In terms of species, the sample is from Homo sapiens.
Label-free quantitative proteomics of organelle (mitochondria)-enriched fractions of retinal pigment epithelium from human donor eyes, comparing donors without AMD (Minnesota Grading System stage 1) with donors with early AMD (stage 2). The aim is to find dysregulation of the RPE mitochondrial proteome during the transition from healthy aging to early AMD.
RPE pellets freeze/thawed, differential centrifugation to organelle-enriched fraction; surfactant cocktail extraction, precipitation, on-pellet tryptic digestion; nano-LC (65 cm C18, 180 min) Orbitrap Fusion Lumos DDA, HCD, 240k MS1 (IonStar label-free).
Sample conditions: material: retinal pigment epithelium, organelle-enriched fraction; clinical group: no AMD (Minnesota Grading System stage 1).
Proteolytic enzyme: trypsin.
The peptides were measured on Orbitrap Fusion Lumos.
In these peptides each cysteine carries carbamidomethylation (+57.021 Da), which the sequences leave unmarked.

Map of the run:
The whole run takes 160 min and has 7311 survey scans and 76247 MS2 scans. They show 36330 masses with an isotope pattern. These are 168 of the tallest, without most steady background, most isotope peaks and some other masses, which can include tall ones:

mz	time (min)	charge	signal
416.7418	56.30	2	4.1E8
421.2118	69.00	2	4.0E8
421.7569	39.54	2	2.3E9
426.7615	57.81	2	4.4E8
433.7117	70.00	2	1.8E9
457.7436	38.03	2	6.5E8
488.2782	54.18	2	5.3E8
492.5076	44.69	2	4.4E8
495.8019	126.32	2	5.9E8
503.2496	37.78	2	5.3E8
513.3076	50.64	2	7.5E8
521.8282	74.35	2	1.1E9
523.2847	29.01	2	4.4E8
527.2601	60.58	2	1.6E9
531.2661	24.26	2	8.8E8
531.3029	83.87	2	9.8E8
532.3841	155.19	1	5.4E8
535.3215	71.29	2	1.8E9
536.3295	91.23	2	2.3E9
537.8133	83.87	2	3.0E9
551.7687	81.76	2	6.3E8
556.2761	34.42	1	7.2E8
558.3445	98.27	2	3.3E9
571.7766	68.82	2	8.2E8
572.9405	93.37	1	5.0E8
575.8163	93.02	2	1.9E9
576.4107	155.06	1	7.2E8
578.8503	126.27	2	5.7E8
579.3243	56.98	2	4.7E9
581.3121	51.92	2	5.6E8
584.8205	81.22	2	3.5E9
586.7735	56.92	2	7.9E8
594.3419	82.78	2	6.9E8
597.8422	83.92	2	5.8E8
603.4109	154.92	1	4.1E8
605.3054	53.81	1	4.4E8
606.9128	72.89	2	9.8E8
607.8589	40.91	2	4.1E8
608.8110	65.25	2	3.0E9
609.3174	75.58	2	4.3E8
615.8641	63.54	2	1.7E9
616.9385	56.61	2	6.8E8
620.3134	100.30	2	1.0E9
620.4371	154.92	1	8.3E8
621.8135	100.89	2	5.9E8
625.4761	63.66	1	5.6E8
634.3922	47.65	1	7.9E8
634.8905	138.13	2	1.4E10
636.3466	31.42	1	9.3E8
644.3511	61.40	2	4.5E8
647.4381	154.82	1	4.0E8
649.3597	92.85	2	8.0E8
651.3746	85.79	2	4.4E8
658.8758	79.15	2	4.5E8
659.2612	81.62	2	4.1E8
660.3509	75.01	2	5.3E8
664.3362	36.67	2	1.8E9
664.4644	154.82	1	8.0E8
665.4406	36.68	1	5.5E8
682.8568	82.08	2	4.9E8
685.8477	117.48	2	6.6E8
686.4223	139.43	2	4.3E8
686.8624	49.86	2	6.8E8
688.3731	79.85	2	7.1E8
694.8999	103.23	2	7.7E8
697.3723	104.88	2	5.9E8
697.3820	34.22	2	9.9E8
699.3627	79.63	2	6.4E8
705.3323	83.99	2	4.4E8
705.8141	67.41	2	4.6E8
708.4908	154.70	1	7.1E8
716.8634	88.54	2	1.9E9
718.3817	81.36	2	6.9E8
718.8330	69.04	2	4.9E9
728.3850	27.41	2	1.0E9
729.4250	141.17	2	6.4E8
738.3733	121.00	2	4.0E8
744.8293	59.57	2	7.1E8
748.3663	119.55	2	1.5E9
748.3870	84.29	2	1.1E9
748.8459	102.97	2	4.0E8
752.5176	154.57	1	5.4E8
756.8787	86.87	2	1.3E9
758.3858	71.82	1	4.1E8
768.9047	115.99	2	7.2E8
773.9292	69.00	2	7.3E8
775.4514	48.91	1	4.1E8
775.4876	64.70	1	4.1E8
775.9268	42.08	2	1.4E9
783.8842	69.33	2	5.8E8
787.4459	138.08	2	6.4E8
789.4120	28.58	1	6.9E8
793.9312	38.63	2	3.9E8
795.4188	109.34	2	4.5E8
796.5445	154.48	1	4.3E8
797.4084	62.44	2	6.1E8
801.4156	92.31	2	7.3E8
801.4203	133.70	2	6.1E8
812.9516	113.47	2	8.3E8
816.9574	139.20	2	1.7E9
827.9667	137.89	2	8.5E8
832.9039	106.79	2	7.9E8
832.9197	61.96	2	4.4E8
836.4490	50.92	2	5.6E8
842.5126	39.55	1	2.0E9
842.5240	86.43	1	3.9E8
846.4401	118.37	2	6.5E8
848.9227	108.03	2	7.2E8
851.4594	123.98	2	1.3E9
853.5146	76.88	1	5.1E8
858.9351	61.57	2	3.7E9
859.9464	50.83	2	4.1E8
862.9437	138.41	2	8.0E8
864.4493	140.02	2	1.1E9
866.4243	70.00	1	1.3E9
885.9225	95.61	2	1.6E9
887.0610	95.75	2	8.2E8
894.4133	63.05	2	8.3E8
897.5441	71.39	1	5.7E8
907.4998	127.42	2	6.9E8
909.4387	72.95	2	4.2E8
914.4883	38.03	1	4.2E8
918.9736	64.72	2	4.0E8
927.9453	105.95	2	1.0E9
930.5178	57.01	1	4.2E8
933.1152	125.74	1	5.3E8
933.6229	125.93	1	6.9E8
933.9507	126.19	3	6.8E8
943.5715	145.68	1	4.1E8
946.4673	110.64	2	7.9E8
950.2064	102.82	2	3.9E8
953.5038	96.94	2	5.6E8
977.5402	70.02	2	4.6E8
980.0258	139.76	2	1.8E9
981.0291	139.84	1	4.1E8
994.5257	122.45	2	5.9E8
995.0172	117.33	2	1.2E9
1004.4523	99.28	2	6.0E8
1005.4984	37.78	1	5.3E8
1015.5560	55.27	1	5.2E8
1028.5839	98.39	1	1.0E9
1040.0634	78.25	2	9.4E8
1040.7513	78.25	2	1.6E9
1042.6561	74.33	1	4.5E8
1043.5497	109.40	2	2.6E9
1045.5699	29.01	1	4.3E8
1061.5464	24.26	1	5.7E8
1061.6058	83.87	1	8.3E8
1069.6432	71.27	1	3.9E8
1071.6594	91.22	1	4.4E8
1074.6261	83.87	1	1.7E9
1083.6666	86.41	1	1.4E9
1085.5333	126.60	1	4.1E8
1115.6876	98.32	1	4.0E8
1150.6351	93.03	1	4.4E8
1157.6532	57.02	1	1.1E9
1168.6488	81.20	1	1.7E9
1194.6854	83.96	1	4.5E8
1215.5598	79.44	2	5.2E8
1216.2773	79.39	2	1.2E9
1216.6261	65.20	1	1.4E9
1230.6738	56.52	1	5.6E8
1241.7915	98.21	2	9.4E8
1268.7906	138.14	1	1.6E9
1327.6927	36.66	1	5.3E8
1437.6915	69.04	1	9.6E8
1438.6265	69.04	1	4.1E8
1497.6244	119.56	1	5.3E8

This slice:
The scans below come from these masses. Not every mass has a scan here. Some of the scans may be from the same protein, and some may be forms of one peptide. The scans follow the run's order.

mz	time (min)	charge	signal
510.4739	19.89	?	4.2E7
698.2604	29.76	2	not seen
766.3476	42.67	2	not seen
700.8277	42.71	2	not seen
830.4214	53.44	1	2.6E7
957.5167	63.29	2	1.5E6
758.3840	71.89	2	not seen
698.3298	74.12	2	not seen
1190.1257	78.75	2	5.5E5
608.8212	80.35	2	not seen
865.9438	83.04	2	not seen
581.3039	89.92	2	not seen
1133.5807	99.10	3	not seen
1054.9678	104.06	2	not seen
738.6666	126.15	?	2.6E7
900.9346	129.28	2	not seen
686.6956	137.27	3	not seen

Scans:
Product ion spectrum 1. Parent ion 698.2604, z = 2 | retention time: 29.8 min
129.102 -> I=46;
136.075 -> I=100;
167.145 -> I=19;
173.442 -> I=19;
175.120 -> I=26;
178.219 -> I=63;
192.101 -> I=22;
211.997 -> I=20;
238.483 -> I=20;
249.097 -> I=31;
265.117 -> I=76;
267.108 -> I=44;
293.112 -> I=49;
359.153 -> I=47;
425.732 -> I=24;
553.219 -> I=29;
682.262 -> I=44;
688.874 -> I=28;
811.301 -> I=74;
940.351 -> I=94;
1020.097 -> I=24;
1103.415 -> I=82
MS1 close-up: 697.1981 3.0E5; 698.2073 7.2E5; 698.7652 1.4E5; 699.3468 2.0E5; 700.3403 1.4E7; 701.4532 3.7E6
Assigned peaks: 175.120: y1, 553.219: y4, 682.262: y5, 811.301: y6, 940.351: y7, 1103.415: y8, 293.112: b2, 265.117: a2, 136.075: immonium Y
Suggested sequence: EYYEEESCMR
Probability: 99%
Protein: Monoacylglycerol lipase ABHD2 (ABHD2, P08910)

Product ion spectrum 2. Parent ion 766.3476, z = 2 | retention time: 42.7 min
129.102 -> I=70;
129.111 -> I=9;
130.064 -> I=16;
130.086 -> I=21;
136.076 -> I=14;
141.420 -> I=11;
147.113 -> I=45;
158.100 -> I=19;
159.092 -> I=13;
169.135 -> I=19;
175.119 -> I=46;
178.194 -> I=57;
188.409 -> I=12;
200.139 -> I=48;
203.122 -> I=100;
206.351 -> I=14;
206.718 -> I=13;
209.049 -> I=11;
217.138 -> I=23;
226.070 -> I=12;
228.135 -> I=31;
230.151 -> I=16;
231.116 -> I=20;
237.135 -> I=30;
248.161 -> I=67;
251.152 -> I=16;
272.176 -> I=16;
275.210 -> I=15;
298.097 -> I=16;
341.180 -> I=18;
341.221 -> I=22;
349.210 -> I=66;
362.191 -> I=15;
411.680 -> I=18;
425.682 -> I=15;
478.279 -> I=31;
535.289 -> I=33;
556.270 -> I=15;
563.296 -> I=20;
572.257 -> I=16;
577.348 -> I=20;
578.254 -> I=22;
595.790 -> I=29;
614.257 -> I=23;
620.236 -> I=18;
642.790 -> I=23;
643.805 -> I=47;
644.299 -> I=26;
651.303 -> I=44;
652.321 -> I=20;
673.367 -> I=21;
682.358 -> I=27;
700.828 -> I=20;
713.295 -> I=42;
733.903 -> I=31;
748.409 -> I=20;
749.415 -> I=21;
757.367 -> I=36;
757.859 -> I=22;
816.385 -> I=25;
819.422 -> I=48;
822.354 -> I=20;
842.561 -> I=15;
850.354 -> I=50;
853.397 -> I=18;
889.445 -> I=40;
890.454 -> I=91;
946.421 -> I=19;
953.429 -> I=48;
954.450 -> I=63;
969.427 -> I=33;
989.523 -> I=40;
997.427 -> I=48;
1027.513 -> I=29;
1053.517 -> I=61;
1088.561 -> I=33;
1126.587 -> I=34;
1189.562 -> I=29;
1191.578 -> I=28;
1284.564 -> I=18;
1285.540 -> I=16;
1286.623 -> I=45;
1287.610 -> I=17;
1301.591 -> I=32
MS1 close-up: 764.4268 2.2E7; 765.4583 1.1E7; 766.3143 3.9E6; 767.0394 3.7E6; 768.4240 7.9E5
Assigned peaks: 147.113: y1, 248.161: y2, 349.210: y3, 535.289: y4, 682.358: y5, 819.422: y6, 890.454: y7, 1027.513: y8, 1301.591: y10, 651.303: y10²⁺, 700.828: y11²⁺, 231.116: b2, 713.295: b6, 850.354: b7, 425.682: b7²⁺, 997.427: b8, 1284.564: b10, 129.102: y1-H2O, 130.086: y1-NH3, 230.151: y2-H2O, 642.790: y10-NH3²⁺, 203.122: a2, 822.354: a7, 969.427: a8, 159.092: immonium W
Suggested sequence: MVNCHAHFWTTK
Probability: 99%
Protein: Retinol dehydrogenase 10 (RDH10, Q8IZV5)

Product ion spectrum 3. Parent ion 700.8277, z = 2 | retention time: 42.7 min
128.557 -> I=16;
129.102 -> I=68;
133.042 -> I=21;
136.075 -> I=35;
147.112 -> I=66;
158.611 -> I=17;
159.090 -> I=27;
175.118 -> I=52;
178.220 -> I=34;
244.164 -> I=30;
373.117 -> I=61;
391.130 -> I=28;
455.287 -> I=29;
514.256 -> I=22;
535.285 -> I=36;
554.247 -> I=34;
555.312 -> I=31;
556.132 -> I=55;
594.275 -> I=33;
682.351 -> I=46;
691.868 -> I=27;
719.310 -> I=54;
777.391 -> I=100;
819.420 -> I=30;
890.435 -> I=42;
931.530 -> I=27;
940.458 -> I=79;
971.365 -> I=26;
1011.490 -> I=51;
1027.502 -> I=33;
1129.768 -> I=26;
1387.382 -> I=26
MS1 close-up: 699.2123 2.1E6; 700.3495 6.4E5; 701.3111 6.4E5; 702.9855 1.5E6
Against scan 2, the neutral mass is about 131.04 Da lighter. Shared peaks include scan 2's y1, y4, y5, y6, y7 and y8. Moved by the same mass: that scan's b7 to 719.310 (b6 here).
Assigned peaks: 147.112: y1, 535.285: y4, 682.351: y5, 819.420: y6, 890.435: y7, 1027.502: y8, 514.256: y8²⁺, 594.275: y9²⁺, 719.310: b6, 129.102: y1-H2O, 133.042: immonium C(cam), 159.090: immonium W
Suggested sequence: VNCHAHFWTTK
Probability: 99%
Protein: Retinol dehydrogenase 10 (RDH10, Q8IZV5)

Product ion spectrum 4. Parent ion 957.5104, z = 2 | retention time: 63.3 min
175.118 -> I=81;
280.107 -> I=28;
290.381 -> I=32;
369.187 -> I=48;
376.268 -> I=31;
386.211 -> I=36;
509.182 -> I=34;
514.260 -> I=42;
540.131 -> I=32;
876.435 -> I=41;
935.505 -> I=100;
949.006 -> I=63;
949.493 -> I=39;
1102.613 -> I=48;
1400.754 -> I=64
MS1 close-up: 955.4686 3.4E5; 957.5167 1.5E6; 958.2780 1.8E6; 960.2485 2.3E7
Assigned peaks: 175.118: y1, 386.211: y3, 876.435: y7, 1102.613: y9, 1400.754: y12, 514.260: b4, 369.187: y3-NH3, 949.006: precursor-NH3²⁺
Suggested sequence: VREEGQLILFQNTPNR
Probability: 90%
Protein: 85/88 kDa calcium-independent phospholipase A2 (PLA2G6, O60733)

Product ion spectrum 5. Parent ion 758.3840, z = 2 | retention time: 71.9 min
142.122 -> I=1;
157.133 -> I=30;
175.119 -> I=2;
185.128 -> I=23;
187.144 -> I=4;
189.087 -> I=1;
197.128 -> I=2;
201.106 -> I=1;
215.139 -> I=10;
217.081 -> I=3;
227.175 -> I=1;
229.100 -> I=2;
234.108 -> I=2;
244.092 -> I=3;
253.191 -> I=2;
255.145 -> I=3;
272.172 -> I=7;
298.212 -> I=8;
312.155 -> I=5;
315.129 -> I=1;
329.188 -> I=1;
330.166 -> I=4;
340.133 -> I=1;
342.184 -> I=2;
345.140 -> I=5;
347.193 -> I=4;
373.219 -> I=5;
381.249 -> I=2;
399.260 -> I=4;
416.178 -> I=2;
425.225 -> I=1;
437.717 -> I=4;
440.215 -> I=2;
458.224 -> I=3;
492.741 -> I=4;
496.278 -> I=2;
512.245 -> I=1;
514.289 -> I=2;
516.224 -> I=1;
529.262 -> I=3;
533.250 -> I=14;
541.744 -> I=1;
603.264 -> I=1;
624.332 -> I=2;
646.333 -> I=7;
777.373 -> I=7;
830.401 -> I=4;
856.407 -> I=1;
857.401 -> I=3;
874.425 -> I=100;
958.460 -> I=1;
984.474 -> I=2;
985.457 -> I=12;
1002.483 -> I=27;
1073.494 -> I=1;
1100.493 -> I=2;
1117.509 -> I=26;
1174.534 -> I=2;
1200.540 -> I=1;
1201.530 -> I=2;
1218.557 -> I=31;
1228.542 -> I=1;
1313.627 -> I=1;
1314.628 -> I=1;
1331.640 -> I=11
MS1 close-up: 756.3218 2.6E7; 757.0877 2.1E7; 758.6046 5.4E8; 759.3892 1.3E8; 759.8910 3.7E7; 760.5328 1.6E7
Assigned peaks: 175.119: y1, 272.172: y2, 373.219: y3, 533.250: y4, 646.333: y5, 777.373: y6, 874.425: y7, 437.717: y7²⁺, 1002.483: y8, 1117.509: y9, 1218.557: y10, 1331.640: y11, 185.128: b2, 298.212: b3, 399.260: b4, 514.289: b5, 255.145: y2-NH3, 516.224: y4-NH3, 856.407: y7-H2O, 857.401: y7-NH3, 984.474: y8-H2O, 985.457: y8-NH3, 492.741: y8-H2O²⁺, 1100.493: y9-NH3, 1200.540: y10-H2O, 1201.530: y10-NH3, 1313.627: y11-H2O, 381.249: b4-H2O, 496.278: b5-H2O, 624.332: b6-H2O, 157.133: a2, 187.144: int(LT-CO), 189.087: int(TD-CO), 197.128: int(LT-H2O), 201.106: int(PM-CO), 215.139: int(LT), 217.081: int(TD), 227.175: int(IL), 229.100: int(PM), 244.092: int(DQ), 312.155: int(LTD-H2O), 330.166: int(LTD), 342.184: int(PMI), 345.140: int(TDQ), 458.224: int(LTDQ), 603.264: int(PMICT), 1314.628: y11-H2O isotope
Suggested sequence: AILTDQPMICTPR
Probability: 99%
Protein: Retinol dehydrogenase 10 (RDH10, Q8IZV5)

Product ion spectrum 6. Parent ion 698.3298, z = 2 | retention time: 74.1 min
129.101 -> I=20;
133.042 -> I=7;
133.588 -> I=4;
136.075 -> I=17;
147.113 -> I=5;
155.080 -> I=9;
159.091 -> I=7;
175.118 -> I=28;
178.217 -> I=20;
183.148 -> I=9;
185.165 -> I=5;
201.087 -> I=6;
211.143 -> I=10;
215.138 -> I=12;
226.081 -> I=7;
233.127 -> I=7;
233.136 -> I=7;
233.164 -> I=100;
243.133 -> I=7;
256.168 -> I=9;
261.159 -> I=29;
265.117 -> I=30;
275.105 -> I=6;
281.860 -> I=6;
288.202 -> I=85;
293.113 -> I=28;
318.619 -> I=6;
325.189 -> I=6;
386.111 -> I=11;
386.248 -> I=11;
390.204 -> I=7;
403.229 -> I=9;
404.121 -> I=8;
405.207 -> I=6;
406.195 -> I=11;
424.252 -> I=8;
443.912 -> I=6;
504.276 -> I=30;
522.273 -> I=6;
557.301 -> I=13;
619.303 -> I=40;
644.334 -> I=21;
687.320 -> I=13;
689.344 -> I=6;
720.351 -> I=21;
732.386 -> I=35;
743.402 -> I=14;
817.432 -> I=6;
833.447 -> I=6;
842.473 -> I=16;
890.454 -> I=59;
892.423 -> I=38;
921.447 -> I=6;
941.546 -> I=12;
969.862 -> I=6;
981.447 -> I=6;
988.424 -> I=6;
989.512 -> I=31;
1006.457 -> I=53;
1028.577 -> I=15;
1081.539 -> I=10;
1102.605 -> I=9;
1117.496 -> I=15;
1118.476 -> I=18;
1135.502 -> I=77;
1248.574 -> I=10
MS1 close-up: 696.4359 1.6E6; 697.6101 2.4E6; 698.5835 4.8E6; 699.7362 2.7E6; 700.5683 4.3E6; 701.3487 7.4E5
Assigned peaks: 175.118: y1, 288.202: y2, 403.229: y3, 504.276: y4, 619.303: y5, 732.386: y6, 892.423: y7, 1006.457: y8, 1135.502: y9, 1248.574: y10, 261.159: b2, 390.204: b3, 1117.496: y9-H2O, 1118.476: y9-NH3, 233.164: a2, 215.138: int(LE-CO), 243.133: int(LE), 386.111: int(ENC-H2O), 404.121: int(ENC), 133.042: immonium C(cam)
Suggested sequence: FLENCLDTDLR
Probability: 99%
Protein: FAD-dependent oxidoreductase domain-containing protein 2 (FOXRED2, Q8IWF2)

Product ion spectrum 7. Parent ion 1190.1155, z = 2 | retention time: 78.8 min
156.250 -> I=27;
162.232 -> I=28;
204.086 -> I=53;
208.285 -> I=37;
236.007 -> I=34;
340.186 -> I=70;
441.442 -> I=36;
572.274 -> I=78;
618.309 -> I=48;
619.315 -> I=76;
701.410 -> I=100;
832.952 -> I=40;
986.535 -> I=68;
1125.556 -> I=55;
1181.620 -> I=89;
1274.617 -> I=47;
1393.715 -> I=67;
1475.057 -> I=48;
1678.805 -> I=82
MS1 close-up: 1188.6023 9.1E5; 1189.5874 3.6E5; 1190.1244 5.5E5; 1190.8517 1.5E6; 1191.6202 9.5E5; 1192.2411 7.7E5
Assigned peaks: 701.410: y5, 1393.715: y12, 986.535: b8, 1678.805: b15, 1181.620: precursor-NH3²⁺
Suggested sequence: FNQNVNLRPPAQPSDQLVWR
Probability: 60%
Protein: 85/88 kDa calcium-independent phospholipase A2 (PLA2G6, O60733), if the peptide is right

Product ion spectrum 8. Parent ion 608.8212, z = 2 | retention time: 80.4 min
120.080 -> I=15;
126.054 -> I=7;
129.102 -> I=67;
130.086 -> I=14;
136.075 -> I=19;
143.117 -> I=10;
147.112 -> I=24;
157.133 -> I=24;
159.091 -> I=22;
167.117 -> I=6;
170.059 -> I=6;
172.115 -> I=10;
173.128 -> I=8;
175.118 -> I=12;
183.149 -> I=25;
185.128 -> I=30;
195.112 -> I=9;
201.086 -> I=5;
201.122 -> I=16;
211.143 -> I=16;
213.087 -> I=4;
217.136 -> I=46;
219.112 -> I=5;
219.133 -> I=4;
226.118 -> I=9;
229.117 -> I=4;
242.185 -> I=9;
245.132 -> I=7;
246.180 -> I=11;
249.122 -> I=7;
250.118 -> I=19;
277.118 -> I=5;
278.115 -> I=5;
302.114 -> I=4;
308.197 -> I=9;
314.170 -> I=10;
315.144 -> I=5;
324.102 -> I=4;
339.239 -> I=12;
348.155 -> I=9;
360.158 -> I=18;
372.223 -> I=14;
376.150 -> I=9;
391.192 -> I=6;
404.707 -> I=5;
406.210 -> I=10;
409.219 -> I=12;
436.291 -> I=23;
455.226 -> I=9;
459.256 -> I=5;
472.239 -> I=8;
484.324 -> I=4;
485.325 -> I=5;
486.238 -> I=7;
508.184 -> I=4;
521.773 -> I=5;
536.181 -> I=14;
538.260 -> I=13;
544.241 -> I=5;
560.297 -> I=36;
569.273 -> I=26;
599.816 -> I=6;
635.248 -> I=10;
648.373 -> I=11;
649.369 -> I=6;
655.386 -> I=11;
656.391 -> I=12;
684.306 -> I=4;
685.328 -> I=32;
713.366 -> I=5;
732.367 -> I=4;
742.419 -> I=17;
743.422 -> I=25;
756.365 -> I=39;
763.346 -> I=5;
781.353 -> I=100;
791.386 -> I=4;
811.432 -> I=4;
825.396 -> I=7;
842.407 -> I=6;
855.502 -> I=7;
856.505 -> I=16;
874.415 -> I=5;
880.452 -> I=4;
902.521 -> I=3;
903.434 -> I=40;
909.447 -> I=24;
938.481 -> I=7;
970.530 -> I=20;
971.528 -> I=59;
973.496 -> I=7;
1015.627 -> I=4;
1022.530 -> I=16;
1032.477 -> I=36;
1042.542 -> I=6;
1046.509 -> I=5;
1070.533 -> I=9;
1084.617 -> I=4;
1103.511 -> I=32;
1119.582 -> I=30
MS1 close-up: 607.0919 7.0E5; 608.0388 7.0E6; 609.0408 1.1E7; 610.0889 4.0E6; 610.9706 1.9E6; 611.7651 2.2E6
Assigned peaks: 147.112: y1, 246.180: y2, 406.210: y3, 569.273: y4, 684.306: y5, 781.353: y6, 909.447: y7, 455.226: y7²⁺, 1022.530: y8, 1119.582: y9, 560.297: y9²⁺, 195.112: b2, 308.197: b3, 436.291: b4, 648.373: b6, 811.432: b7, 486.238: b8²⁺, 1070.533: b9, 129.102: y1-H2O, 130.086: y1-NH3, 763.346: y6-H2O, 167.117: a2, 1042.542: a9, 599.816: precursor-H2O²⁺, 339.239: int(PLK), 376.150: int(PDY), 536.181: int(PDYC), 635.248: int(PDYCV), 136.075: immonium Y
Suggested sequence: PPLKPDYCVK
Probability: 99%
Protein: Retinol dehydrogenase 10 (RDH10, Q8IZV5)

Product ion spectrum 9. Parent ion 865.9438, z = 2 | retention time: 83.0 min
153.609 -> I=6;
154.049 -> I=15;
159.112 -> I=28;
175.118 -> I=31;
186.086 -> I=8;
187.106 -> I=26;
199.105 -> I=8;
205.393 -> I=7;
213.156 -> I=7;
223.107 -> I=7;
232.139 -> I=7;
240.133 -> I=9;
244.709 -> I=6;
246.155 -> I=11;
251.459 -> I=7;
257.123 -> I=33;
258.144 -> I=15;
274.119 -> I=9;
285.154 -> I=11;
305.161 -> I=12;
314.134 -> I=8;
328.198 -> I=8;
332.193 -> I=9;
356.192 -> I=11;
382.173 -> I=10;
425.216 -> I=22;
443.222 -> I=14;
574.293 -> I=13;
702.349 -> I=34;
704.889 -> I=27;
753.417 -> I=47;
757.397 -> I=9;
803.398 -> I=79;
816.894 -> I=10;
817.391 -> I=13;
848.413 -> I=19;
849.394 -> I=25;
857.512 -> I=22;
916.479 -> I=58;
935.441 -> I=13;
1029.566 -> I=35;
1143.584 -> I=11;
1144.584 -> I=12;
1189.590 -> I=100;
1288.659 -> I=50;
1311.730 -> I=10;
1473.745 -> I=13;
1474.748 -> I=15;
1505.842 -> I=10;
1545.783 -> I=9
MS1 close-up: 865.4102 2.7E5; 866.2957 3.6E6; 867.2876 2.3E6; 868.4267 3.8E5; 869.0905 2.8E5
Assigned peaks: 175.118: y1, 232.139: y2, 574.293: y6, 702.349: y8, 803.398: y9, 916.479: y10, 1029.566: y11, 1189.590: y12, 1288.659: y13, 1473.745: y15, 187.106: b2, 258.144: b3, 443.222: b5, 328.198: y3-NH3, 240.133: b3-H2O, 425.216: b5-H2O, 159.112: a2, 186.086: int(GQ), 257.123: int(AGQ), 274.119: int(CL), 285.154: int(GQV), 356.192: int(VAGQ), 1474.748: y15 isotope
Suggested sequence: SVAGQVCLITGAGS[Formyl]GLGR
Probability: 85%
Protein: Retinol dehydrogenase 10 (RDH10, Q8IZV5)

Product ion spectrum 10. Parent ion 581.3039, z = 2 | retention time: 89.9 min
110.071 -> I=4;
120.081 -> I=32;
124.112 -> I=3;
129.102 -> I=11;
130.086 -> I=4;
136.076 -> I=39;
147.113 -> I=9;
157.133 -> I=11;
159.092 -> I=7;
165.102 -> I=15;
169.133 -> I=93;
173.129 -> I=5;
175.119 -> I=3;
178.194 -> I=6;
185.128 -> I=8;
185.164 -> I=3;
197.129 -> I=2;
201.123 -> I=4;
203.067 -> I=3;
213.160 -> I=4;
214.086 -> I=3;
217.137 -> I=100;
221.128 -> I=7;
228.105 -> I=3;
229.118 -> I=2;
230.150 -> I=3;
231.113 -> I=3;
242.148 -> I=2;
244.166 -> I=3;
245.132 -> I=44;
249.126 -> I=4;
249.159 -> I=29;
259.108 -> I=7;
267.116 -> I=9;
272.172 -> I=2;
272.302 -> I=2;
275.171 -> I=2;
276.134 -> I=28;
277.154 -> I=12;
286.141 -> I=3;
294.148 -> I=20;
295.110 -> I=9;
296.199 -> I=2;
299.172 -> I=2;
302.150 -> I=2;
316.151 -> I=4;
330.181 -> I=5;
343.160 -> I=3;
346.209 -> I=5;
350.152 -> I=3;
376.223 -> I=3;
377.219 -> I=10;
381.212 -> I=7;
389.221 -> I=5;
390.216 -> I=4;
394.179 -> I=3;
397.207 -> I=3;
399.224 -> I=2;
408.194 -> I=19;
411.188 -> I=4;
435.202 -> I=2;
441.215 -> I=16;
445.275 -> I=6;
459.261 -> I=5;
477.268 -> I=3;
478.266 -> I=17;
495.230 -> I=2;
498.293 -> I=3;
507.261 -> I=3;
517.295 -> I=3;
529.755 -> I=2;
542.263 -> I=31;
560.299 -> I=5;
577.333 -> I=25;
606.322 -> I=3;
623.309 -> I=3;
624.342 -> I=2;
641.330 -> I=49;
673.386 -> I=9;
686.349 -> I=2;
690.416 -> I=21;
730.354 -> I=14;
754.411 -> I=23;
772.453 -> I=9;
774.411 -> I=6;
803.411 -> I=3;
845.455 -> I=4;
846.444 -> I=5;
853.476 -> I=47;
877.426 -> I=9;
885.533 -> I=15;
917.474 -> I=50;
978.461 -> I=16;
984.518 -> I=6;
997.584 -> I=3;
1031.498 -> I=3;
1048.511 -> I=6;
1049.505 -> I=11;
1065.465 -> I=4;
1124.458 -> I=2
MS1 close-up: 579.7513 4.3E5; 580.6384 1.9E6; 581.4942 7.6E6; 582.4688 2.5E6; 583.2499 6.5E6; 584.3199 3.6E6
Assigned peaks: 147.113: y1, 294.148: y2, 441.215: y3, 542.263: y4, 641.330: y5, 754.411: y6, 917.474: y7, 1048.511: y8, 245.132: b2, 408.194: b3, 129.102: y1-H2O, 130.086: y1-NH3, 230.150: y2-CH4SO, 377.219: y3-CH4SO, 478.266: y4-CH4SO, 577.333: y5-CH4SO, 690.416: y6-CH4SO, 853.476: y7-CH4SO, 984.518: y8-CH4SO, 1031.498: y8-NH3, 217.137: a2, 173.129: int(VT-CO), 185.164: int(IV-CO), 201.123: int(VT), 213.160: int(IV), 249.159: int(YI-CO), 267.116: int(MY-CO), 277.154: int(YI), 295.110: int(MY), 376.223: int(YIV), 477.268: int(YIVT), 507.261: int(MYIV), 120.081: immonium F, 136.076: immonium Y
Suggested sequence: LMYIVTFM[Oxidation]K
Probability: 99%
Protein: Retinol dehydrogenase 10 (RDH10, Q8IZV5)
Probably mixed in: FQLVLDVAQK [z=2] - 275.171: y2, 276.134: b2, 346.209: y3, 445.275: y4, 560.299: y5, 673.386: y6, 772.453: y7, 885.533: y8

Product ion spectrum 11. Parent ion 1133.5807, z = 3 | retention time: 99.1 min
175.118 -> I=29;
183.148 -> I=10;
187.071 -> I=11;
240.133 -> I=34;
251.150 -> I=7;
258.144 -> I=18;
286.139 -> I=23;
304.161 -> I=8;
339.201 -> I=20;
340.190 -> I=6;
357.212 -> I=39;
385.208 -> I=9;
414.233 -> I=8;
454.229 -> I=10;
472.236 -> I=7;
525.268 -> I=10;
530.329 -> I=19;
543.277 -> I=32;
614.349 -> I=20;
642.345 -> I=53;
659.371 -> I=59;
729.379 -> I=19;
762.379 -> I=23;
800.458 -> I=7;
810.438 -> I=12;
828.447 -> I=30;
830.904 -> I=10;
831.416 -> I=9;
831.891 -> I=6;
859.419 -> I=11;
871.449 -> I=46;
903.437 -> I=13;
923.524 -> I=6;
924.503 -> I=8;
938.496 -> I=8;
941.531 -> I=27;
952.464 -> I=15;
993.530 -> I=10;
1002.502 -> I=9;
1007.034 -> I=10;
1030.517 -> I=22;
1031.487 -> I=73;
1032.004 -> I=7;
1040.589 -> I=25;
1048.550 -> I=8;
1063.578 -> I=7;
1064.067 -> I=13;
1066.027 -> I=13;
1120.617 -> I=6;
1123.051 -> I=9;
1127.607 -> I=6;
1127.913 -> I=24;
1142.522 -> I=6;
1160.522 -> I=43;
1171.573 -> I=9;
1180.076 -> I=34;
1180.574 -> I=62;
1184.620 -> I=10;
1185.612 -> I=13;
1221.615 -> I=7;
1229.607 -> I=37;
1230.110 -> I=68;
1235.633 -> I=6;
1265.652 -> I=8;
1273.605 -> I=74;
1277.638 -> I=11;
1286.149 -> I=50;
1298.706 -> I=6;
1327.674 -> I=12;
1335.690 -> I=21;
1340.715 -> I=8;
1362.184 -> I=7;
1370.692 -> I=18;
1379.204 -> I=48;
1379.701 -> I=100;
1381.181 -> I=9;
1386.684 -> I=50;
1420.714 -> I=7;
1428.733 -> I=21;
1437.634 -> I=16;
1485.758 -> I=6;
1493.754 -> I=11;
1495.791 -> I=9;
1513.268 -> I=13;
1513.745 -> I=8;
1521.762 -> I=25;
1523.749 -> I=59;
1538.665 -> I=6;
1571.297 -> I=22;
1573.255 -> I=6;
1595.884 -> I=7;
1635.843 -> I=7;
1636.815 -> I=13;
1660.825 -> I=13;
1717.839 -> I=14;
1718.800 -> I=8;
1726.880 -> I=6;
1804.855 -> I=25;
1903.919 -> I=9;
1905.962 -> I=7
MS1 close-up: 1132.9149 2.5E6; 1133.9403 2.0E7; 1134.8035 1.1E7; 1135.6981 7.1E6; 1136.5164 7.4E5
Assigned peaks: 175.118: y1, 304.161: y2, 530.329: y4, 659.371: y5, 871.449: y7, 1031.487: y8, 1160.522: y9, 1273.605: y10, 1386.684: y11, 1523.749: y12, 762.379: y12²⁺, 1660.825: y13, 830.904: y13²⁺, 1717.839: y14, 859.419: y14²⁺, 1804.855: y15, 1903.919: y16, 952.464: y16²⁺, 1030.517: y18²⁺, 1066.027: y19²⁺, 1123.051: y20²⁺, 1180.076: y21²⁺, 1229.607: y22²⁺, 1286.149: y23²⁺, 1335.690: y24²⁺, 1379.204: y25²⁺, 1428.733: y26²⁺, 1521.762: y28²⁺, 1571.297: y29²⁺, 1635.843: y30²⁺, 258.144: b2, 357.212: b3, 414.233: b4, 543.277: b5, 642.345: b6, 729.379: b7, 828.447: b8, 941.531: b9, 1040.589: b10, 1495.791: b15, 938.496: b19²⁺, 1007.034: b20²⁺, 1063.578: b21²⁺, 1184.620: b23²⁺, 1370.692: b26²⁺, 1142.522: y9-H2O, 1171.573: y21-NH3²⁺, 1277.638: y23-NH3²⁺, 1513.268: y28-NH3²⁺, 240.133: b2-H2O, 339.201: b3-H2O, 340.190: b3-NH3, 525.268: b5-H2O, 810.438: b8-H2O, 923.524: b9-H2O, 924.503: b9-NH3, 1379.701: b14-NH3, 1362.184: b26-NH3²⁺, 614.349: a6, 1127.913: precursor-NH3³⁺, 187.071: int(GE), 251.150: int(HL), 286.139: int(EVG), 385.208: int(VGEV), 1180.574: y21²⁺ isotope, 1230.110: y22²⁺ isotope
Suggested sequence: KEVGEVSVLVNNAGVVSGHHLLECPDELIER
Probability: 99%
Protein: Retinol dehydrogenase 10 (RDH10, Q8IZV5)

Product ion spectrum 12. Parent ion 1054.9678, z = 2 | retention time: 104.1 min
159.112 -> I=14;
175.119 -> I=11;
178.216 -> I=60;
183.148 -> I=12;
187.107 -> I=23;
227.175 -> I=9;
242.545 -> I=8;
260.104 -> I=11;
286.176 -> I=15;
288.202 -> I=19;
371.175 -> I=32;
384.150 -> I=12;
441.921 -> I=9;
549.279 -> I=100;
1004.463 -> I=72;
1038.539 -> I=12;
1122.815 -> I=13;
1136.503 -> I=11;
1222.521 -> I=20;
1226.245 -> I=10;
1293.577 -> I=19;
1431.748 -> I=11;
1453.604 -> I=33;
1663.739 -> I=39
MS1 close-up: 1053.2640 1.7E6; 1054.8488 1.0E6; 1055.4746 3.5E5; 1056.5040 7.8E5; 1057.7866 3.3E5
Assigned peaks: 175.119: y1, 549.279: y4, 1004.463: y8, 1222.521: y10, 1293.577: y11, 1453.604: y12, 1663.739: y14, 187.107: b2, 286.176: b3, 159.112: a2, 371.175: int(CPI), 384.150: int(GDPN)
Suggested sequence: SVVCPICASMPWGDPNYR
Probability: 99%
Protein: E3 ubiquitin-protein ligase RNF114 (RNF114, Q9Y508)

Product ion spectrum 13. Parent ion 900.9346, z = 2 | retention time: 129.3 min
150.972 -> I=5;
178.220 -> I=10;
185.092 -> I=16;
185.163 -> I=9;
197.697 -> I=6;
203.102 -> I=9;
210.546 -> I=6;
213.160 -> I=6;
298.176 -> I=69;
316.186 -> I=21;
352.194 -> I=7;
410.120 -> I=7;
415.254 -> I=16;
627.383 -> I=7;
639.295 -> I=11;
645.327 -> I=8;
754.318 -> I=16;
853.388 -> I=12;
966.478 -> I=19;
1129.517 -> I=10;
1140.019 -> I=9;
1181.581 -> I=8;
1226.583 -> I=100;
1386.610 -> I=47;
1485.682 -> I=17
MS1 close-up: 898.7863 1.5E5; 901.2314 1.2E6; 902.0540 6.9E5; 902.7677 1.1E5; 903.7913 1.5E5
Assigned peaks: 639.295: y5, 754.318: y6, 853.388: y7, 966.478: y8, 1129.517: y9, 1226.583: y10, 1386.610: y11, 1485.682: y12, 203.102: b2, 316.186: b3, 415.254: b4, 185.092: b2-H2O, 298.176: b3-H2O, 185.163: int(LV-CO), 213.160: int(LV)
Suggested sequence: TTLVCPYLVDT[Formyl]GMFR
Probability: 80%
Protein: Retinol dehydrogenase 10 (RDH10, Q8IZV5), if the peptide is right

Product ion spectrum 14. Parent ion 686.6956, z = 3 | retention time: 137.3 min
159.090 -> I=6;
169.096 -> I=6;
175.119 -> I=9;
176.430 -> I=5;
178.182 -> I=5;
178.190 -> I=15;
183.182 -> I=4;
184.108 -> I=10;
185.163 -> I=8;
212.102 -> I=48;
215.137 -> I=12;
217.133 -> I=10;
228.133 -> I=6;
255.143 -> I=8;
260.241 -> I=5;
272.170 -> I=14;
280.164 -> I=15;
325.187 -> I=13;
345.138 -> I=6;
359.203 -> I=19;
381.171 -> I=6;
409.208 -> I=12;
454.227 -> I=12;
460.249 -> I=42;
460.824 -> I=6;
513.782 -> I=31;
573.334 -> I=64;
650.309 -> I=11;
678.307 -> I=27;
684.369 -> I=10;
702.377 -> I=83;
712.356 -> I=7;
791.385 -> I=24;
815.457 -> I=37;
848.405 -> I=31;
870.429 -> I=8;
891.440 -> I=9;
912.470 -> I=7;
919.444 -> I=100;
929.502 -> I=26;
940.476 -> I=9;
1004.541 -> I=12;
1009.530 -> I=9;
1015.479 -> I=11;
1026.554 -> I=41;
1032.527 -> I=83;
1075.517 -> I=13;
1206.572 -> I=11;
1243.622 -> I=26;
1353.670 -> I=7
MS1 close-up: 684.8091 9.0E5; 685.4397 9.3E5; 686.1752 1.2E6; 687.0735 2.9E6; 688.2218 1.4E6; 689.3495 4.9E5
Assigned peaks: 175.119: y1, 272.170: y2, 359.203: y3, 460.249: y4, 573.334: y5, 702.377: y6, 815.457: y7, 929.502: y8, 1026.554: y9, 513.782: y9²⁺, 678.307: b6, 791.385: b7, 848.405: b8, 919.444: b9, 1032.527: b10, 1243.622: b12, 255.143: y2-NH3, 684.369: y6-H2O, 912.470: y8-NH3, 1009.530: y9-NH3, 650.309: a6, 184.108: int(PN-CO), 212.102: int(PN), 215.137: int(LT), 228.133: int(NI), 325.187: int(LPN), 454.227: int(PNIE)
Suggested sequence: CAVLN[Ammonia-loss]HLGALPNIELTSPR
Probability: 70%
Protein: Monoacylglycerol lipase ABHD2 (ABHD2, P08910), if the peptide is right

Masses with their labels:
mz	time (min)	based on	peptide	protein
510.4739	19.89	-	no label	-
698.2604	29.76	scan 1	EYYEEESCMR	ABHD2
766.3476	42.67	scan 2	MVNCHAHFWTTK	RDH10
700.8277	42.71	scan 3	VNCHAHFWTTK	RDH10
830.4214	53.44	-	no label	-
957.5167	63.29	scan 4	VREEGQLILFQNTPNR	PLA2G6
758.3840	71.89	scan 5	AILTDQPMICTPR	RDH10
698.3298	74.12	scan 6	FLENCLDTDLR	FOXRED2
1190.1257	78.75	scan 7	FNQNVNLRPPAQPSDQLVWR (uncertain)	PLA2G6, if the peptide is right
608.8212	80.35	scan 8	PPLKPDYCVK	RDH10
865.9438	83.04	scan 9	SVAGQVCLITGAGS[Formyl]GLGR	RDH10
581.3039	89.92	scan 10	LMYIVTFM[Oxidation]K	RDH10
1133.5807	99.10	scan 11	KEVGEVSVLVNNAGVVSGHHLLECPDELIER	RDH10
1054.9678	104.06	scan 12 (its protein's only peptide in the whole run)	SVVCPICASMPWGDPNYR	RNF114 (rests on one peptide)
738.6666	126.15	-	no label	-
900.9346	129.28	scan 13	TTLVCPYLVDT[Formyl]GMFR (uncertain)	RDH10, if the peptide is right
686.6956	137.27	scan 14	CAVLN[Ammonia-loss]HLGALPNIELTSPR (uncertain)	ABHD2, if the peptide is right

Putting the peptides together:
- Scans 2, 3, 5, 8, 9, 10 and 11: 7 peptides of Retinol dehydrogenase 10 (RDH10, Q8IZV5). These scans cover residues 33-50, 134-164, 167-178, 265-274 and 279-300 of its 341 residues. Scan 13 may belong here too.